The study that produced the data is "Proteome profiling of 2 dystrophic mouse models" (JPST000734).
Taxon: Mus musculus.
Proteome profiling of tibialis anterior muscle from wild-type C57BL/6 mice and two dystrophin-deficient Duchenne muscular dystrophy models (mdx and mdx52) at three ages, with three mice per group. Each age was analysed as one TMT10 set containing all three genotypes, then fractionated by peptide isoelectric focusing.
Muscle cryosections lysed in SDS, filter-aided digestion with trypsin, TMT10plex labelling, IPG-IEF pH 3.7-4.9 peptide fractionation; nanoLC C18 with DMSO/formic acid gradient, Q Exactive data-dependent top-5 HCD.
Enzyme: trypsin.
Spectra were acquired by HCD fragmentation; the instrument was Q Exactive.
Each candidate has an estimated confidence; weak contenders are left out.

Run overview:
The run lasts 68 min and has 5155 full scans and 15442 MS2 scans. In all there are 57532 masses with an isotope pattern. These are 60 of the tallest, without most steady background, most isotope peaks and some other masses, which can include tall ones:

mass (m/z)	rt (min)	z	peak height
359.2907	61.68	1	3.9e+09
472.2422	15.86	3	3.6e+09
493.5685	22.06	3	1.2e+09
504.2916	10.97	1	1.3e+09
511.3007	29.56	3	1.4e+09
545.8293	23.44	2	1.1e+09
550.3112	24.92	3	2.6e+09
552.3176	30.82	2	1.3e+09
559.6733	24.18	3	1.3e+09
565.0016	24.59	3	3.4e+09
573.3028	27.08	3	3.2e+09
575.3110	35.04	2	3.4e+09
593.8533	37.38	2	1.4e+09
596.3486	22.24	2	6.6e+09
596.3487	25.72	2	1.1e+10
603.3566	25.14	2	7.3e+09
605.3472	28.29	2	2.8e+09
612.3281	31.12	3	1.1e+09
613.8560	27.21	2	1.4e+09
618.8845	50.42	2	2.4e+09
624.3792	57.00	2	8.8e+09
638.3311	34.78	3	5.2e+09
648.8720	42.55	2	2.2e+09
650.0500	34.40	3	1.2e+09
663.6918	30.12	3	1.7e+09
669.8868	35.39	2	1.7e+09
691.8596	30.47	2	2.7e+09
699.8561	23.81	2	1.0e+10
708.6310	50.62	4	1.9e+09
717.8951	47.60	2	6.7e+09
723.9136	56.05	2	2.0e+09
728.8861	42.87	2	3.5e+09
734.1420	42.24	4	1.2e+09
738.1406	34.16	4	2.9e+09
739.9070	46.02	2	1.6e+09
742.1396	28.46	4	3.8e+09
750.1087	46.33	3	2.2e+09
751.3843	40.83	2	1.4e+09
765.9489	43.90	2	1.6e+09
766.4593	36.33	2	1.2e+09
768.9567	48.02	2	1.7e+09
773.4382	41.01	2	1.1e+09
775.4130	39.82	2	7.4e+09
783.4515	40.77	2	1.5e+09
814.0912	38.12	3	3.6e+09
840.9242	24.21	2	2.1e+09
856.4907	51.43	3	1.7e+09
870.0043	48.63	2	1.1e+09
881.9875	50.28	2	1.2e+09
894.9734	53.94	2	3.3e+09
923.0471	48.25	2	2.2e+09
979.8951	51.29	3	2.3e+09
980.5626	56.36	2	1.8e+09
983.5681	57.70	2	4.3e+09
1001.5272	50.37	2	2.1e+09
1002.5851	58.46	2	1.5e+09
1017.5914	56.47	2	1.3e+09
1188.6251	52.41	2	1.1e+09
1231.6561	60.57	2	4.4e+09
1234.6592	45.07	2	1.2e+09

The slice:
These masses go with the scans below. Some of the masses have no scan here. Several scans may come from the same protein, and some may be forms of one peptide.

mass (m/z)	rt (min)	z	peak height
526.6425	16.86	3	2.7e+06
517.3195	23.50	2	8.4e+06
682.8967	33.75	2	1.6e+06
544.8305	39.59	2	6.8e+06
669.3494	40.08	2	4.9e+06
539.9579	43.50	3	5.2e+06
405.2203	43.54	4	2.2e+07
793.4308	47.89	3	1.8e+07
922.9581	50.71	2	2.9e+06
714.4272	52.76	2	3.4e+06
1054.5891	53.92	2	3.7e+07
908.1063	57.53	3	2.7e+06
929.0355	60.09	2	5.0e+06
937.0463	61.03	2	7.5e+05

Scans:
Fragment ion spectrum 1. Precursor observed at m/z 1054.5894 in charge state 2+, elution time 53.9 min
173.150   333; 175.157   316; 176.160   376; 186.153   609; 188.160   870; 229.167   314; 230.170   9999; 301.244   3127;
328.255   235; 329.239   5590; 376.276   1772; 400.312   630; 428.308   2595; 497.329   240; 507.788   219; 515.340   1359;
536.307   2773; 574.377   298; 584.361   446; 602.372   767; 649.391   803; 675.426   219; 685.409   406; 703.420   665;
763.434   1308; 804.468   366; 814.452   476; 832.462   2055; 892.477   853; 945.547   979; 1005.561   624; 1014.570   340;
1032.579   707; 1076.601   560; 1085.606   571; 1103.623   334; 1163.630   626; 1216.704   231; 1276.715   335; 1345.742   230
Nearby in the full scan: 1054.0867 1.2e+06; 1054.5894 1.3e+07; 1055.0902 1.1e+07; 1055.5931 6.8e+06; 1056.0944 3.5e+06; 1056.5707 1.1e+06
Fragment annotation:
- whole tag, 230.17
- a1, 301.24
- b1, 329.24
- y1, 376.28
- a2, 400.31
- b2, 428.31
- b3-H2O, 497.33
- b3, 515.34
- y2, 536.31
- a4, 574.38
- b4-H2O, 584.36
- b4, 602.37
- y3, 649.39
- a5, 675.43
- b5-H2O, 685.41
- b5, 703.42
- y4, 763.43
- a6, 804.47
- b6-H2O, 814.45
- b6, 832.46
- y5, 892.48
- b7, 945.55
- y6, 1005.56
- b8-H2O, 1014.57
- b8, 1032.58
- y7, 1076.60
- b9-H2O, 1085.61
- b9, 1103.62
- y8, 1163.63
- b10, 1216.70
- y9, 1276.72
- b11, 1345.74
Putative peptide: [+229.1629]-VVSSTELSALENIC[+57.0215]K[+229.1629] - almost certain, 99%

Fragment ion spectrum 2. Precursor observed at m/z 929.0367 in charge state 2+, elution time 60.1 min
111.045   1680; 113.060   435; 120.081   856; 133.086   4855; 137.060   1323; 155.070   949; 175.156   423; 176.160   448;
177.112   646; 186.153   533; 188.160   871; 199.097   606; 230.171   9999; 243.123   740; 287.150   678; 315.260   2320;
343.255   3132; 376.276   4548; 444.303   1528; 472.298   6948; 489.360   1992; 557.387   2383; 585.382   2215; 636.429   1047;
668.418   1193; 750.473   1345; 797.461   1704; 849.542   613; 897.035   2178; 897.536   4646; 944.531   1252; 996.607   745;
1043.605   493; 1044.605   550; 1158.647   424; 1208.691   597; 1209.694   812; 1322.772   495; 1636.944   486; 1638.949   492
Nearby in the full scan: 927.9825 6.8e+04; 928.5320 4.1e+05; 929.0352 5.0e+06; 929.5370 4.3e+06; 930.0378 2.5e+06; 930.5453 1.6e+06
Fragment annotation:
- imm. F, 120.08
- whole tag, 230.17
- a1, 315.26
- b1, 343.26
- y1, 376.28
- a2, 444.30
- b2, 472.30
- y2, 489.36
- a3, 557.39
- b3, 585.38
- y3, 636.43
- b4-CH4SO, 668.42
- y4, 750.47
- b5-CH4SO, 797.46
- y5, 849.54
- precursor-CH4SO++, 897.04
- precursor-CH4SO++ M+1, 897.54
- b6-CH4SO, 944.53
- y6, 996.61
- b7-CH4SO, 1043.61
- b7-CH4SO M+1, 1044.61
- y8-CH4SO, 1208.69
- y8-CH4SO M+1, 1209.69
Putative peptide: [+229.1629]-LEIM[+15.9949]EFVNFLK[+229.1629] - almost certain, 99%

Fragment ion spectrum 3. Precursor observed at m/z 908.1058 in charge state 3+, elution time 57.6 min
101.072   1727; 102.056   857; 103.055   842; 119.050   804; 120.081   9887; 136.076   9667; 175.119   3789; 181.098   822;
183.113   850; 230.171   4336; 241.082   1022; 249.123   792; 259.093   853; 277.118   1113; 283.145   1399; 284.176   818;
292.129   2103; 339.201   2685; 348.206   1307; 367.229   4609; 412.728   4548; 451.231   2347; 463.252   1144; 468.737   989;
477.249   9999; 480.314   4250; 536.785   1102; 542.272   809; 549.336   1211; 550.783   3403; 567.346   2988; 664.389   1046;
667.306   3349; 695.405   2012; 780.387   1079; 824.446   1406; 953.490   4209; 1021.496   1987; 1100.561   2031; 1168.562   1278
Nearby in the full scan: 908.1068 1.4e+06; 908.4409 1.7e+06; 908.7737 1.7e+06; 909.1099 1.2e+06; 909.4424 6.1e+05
Fragment annotation:
- imm. Q, 101.07
- imm. E, 102.06
- imm. F, 120.08
- imm. Y, 136.08
- y1, 175.12
- whole tag, 230.17
- EE-H2O internal, 241.08
- EF-CO internal, 249.12
- EE internal, 259.09
- EF internal, 277.12
- b3++, 284.18
- YQ internal, 292.13
- b4-H2O++, 339.20
- b4++, 348.21
- b1, 367.23
- b5++, 412.73
- y3, 451.23
- b6-NH3++, 468.74
- b6++, 477.25
- b2, 480.31
- b7-NH3++, 542.27
- b3-H2O, 549.34
- b7++, 550.78
- b3, 567.35
- y5, 667.31
- b4, 695.41
- y6, 780.39
- b5, 824.45
- b6, 953.49
- y9-CH4SO, 1021.50
- b7, 1100.56
- y10-CH4SO, 1168.56
Putative peptide: [+229.1629]-HLSQEEFYQVFGM[+15.9949]TISEFER - almost certain, 99%

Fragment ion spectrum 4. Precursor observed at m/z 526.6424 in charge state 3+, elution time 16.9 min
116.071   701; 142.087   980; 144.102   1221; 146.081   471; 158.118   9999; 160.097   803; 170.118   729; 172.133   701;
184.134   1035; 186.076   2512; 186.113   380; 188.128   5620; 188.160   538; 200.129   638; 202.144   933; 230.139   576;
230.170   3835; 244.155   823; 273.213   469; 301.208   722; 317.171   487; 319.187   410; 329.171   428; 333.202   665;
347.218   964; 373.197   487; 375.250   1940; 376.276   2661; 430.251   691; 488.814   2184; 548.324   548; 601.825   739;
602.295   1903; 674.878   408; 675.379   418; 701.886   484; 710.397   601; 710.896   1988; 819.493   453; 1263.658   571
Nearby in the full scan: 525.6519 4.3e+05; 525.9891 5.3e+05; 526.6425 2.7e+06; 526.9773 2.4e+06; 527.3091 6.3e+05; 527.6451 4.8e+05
Fragment annotation:
- whole tag, 230.17
- a1, 273.21
- b1, 301.21
- y1, 376.28
- b2, 430.25
- y5++, 488.81
- y3, 548.32
- b8++, 601.83
- b4, 602.30
Putative peptide: [+229.1629]-AEGDAK[+229.1629]GDK[+229.1629] - almost certain, 99%

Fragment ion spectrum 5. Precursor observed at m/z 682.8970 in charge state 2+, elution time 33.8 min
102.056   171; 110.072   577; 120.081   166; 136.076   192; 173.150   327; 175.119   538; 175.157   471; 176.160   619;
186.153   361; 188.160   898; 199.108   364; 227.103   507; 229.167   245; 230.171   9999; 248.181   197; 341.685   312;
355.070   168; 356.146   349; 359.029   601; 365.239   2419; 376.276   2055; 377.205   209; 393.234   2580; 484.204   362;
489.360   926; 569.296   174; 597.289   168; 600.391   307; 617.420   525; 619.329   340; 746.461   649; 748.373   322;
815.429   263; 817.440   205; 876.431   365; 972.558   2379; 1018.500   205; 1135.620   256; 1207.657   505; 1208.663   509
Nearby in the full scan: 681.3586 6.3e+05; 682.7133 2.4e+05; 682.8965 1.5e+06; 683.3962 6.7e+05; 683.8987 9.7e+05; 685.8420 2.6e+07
Fragment annotation:
- imm. E, 102.06
- imm. Y, 136.08
- whole tag, 230.17
- PEE internal, 356.15
- a1, 365.24
- y1, 376.28
- b1, 393.23
- PEEQ internal, 484.20
- y2, 489.36
- PEEQL internal, 597.29
- y3-NH3, 600.39
- y3, 617.42
- b3, 619.33
- y4, 746.46
- b4, 748.37
- b5, 876.43
- y6, 972.56
Putative peptide: [+229.1629]-YPEEQLK[+229.1629] - almost certain, 99%

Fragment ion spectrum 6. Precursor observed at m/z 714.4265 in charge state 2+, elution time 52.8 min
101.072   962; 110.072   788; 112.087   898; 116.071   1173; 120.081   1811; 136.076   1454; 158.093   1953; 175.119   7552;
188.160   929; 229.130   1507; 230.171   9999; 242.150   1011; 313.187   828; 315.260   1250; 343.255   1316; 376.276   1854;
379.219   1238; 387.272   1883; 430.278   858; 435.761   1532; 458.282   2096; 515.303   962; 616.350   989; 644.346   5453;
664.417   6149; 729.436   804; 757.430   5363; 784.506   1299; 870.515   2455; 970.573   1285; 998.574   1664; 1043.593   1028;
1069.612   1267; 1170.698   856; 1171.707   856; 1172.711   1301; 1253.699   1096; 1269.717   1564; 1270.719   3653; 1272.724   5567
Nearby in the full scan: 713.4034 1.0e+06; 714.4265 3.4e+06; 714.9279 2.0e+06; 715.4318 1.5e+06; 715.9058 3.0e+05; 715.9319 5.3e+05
Fragment annotation:
- imm. Q, 101.07
- imm. R-NH3, 112.09
- y1-NH3, 158.09
- y1, 175.12
- y2-NH3, 229.13
- whole tag, 230.17
- LQ internal, 242.15
- LQA internal, 313.19
- y4, 430.28
- b5++, 435.76
- b1, 458.28
- b2, 515.30
- a3, 616.35
- b3, 644.35
- a4, 729.44
- b4, 757.43
- y7, 784.51
- b5, 870.52
- y9, 970.57
- b6, 998.57
- b7, 1069.61
Putative peptide: [+229.1629]-K[+100.0160]GELLQALAR - highly likely, 90%

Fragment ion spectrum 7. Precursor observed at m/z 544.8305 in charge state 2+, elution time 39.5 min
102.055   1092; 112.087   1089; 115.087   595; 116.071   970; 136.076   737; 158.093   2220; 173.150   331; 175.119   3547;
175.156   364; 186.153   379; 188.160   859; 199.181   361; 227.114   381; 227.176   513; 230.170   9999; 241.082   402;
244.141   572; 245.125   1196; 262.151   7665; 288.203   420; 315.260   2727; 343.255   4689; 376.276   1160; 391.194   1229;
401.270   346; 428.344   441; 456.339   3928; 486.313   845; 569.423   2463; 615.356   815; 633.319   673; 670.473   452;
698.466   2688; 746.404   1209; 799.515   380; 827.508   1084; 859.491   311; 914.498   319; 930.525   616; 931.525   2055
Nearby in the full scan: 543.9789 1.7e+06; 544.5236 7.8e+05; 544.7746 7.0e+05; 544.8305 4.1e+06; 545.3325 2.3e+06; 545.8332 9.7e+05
Fragment annotation:
- imm. E, 102.06
- imm. R-NH3, 112.09
- y1-NH3, 158.09
- y1, 175.12
- LL-CO internal, 199.18
- LL internal, 227.18
- whole tag, 230.17
- y2-H2O, 244.14
- y2-NH3, 245.13
- y2, 262.15
- a1, 315.26
- b1, 343.26
- y3, 391.19
- a2, 428.34
- b2, 456.34
- b3, 569.42
- y5, 633.32
- a4, 670.47
- b4, 698.47
- y6, 746.40
- a5, 799.52
- b5, 827.51
Putative peptide: [+229.1629]-ILLEESR - about even, 50%; alternatively [+229.1629]-LLLEESR - about even, 50%
I/L variants: identical fragment masses.

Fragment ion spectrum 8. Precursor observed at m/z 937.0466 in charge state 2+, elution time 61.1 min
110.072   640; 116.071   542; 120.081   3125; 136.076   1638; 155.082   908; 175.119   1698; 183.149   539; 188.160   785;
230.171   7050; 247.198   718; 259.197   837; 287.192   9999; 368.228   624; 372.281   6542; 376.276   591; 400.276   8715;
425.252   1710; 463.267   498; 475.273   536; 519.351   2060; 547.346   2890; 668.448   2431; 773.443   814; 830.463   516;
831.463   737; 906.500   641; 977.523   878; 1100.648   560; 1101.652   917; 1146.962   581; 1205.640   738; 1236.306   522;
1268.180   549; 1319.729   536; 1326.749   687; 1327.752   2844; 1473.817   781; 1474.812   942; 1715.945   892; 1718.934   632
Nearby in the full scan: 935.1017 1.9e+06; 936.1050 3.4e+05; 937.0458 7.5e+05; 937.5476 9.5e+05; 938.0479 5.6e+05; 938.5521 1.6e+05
Fragment annotation:
- imm. F, 120.08
- GP internal, 155.08
- y1, 175.12
- whole tag, 230.17
- a1, 259.20
- b1, 287.19
- y3-NH3, 368.23
- a2, 372.28
- b2, 400.28
- y4-NH3, 425.25
- a3, 519.35
- b3, 547.35
- y6, 668.45
- b5, 773.44
- b6, 830.46
- b7, 977.52
- y10, 1100.65
- b9, 1205.64
- y12, 1326.75
- y13, 1473.82
- y13 M+1, 1474.81
Putative peptide: [+229.1629]-GIFPEGFVELLGPLR - almost certain, 99%

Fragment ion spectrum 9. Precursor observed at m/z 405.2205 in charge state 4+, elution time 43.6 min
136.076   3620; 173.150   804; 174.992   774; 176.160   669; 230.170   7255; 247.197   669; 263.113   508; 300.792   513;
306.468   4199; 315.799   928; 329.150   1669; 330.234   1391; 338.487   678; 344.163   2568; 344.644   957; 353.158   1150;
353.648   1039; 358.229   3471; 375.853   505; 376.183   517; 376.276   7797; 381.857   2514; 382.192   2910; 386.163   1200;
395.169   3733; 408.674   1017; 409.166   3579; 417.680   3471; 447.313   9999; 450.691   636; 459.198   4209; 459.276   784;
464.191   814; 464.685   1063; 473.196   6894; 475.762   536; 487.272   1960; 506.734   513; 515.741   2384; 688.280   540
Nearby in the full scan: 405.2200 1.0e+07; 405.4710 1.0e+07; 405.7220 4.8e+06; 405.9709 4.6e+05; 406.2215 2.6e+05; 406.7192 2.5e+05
Fragment annotation:
- imm. Y, 136.08
- whole tag, 230.17
- a1, 330.23
- b1, 358.23
- y1, 376.28
- y2, 447.31
- b3, 688.28
Putative peptide: [+229.1629]-QEYEQLIAK[+229.1629] with a calcium ion in place of two protons (+37.947 Da) (unlocalised) - highly likely, 90%

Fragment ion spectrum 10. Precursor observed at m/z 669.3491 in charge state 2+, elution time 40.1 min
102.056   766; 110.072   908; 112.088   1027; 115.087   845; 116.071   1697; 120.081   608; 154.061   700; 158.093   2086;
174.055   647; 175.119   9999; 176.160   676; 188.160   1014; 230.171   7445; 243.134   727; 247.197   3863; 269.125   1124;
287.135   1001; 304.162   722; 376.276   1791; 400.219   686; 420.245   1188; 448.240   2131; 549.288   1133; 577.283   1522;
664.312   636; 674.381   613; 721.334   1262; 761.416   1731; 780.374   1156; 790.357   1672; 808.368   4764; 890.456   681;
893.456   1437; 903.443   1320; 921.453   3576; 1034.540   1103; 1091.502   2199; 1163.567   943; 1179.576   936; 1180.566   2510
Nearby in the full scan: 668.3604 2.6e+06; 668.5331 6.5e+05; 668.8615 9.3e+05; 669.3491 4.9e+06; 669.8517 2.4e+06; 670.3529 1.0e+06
Fragment annotation:
- imm. E, 102.06
- imm. R-NH3, 112.09
- y1-NH3, 158.09
- y1, 175.12
- whole tag, 230.17
- LE internal, 243.13
- y2-NH3, 287.14
- y2, 304.16
- y3-NH3, 400.22
- a1, 420.25
- b1, 448.24
- a2, 549.29
- b2, 577.28
- b3, 664.31
- y6, 674.38
- b4, 721.33
- y7, 761.42
- a5, 780.37
- b5-H2O, 790.36
- b5, 808.37
- y8, 890.46
- a6, 893.46
- b6-H2O, 903.44
- b6, 921.45
- b7, 1034.54
Putative peptide: [+229.1629]-W[+31.9898]ESGSLLER - highly likely, 90%

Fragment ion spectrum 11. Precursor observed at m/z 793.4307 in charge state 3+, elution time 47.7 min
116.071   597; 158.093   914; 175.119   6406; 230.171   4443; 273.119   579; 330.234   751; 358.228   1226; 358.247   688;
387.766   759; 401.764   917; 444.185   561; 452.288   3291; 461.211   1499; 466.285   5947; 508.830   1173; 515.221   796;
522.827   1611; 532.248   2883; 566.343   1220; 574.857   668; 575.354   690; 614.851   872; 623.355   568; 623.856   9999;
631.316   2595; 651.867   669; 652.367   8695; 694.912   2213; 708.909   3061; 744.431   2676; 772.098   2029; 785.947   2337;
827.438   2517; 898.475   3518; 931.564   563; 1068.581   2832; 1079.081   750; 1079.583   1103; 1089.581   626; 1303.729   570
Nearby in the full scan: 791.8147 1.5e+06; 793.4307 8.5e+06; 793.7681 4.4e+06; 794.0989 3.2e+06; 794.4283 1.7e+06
Fragment annotation:
- y1-NH3, 158.09
- y1, 175.12
- whole tag, 230.17
- y2-NH3, 273.12
- a1, 330.23
- b1, 358.23
- b2++, 358.25
- b3++, 401.76
- y4-NH3, 444.19
- y4, 461.21
- b4++, 466.29
- y5-NH3, 515.22
- b5++, 522.83
- y5, 532.25
- b6++, 566.34
- b7-H2O++, 614.85
- b7++, 623.86
- y6, 631.32
- b8++, 652.37
- b9++, 708.91
- b10++, 744.43
- precursor-CH4SO+++, 772.10
- y8-CH4SO, 827.44
- y9-CH4SO, 898.48
- b4, 931.56
- y11-CH4SO, 1068.58
- b8, 1303.73
Putative peptide: [+229.1629]-QK[+229.1629]SELSDGIAM[+15.9949]LVAGNDR - almost certain, 99%

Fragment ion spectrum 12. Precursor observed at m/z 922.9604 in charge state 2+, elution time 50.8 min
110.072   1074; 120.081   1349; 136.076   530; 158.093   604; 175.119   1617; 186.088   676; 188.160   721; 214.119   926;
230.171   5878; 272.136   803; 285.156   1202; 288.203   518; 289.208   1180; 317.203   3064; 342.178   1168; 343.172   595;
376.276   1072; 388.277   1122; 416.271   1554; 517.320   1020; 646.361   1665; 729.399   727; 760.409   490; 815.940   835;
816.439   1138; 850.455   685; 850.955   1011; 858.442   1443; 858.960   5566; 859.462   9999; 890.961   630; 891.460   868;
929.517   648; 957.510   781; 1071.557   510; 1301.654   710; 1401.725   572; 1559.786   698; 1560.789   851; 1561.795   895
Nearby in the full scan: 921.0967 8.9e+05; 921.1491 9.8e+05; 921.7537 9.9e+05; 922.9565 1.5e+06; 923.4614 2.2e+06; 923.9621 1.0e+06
Fragment annotation:
- imm. F, 120.08
- y1-NH3, 158.09
- y1, 175.12
- whole tag, 230.17
- y2-NH3, 272.14
- a1, 289.21
- b1, 317.20
- a2, 388.28
- b2, 416.27
- b3, 517.32
- b4, 646.36
- b5-CH4SO, 729.40
- y6-CH4SO, 760.41
- b6-CH4SO, 858.44
- precursor-CH4SO++, 890.96
- precursor-CH4SO++ M+1, 891.46
- b7-CH4SO, 957.51
Putative peptide: [+229.1629]-SVTEM[+15.9949]EVM[+15.9949]QFLNR - highly likely, 90%

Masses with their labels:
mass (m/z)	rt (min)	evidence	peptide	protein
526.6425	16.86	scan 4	[+229.1629]-AEGDAK[+229.1629]GDK[+229.1629]	Hmgn2
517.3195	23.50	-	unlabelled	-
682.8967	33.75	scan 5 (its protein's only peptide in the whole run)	[+229.1629]-YPEEQLK[+229.1629]	Zhx3 (rests on one peptide)
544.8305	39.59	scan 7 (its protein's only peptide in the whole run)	[+229.1629]-ILLEESR (I or L uncertain)	Bicra (or a close relative) (rests on one peptide)
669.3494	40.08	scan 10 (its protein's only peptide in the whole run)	[+229.1629]-W[+31.9898]ESGSLLER	Tcerg1 (rests on one peptide)
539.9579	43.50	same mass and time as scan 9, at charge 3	[+229.1629]-QEYEQLIAK[+229.1629] plus a calcium ion in place of two protons (+37.947 Da), site not determined	KRT9 of Homo sapiens (or a close relative), a contaminant
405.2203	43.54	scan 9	[+229.1629]-QEYEQLIAK[+229.1629] and a calcium ion in place of two protons (+37.947 Da), position not fixed by the fragments	KRT9 of Homo sapiens (or a close relative), a contaminant
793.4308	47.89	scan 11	[+229.1629]-QK[+229.1629]SELSDGIAM[+15.9949]LVAGNDR	Trim54
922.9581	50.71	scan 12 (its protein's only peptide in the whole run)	[+229.1629]-SVTEM[+15.9949]EVM[+15.9949]QFLNR	Tep1 (rests on one peptide)
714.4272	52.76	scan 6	[+229.1629]-K[+100.0160]GELLQALAR	Trim54
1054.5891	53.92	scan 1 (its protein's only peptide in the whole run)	[+229.1629]-VVSSTELSALENIC[+57.0215]K[+229.1629]	Tars3 (rests on one peptide)
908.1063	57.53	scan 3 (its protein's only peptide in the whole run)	[+229.1629]-HLSQEEFYQVFGM[+15.9949]TISEFER	Ablim3 (rests on one peptide)
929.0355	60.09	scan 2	[+229.1629]-LEIM[+15.9949]EFVNFLK[+229.1629]	Afg3l2 (or a close relative)
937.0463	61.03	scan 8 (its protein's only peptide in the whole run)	[+229.1629]-GIFPEGFVELLGPLR	Dnmbp (rests on one peptide)

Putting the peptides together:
- Scans 6 and 11: 2 peptides of Tripartite motif-containing protein 54 (Trim54, Q9ERP3). These scans cover residues 170-187 and 228-237 of its 366 residues.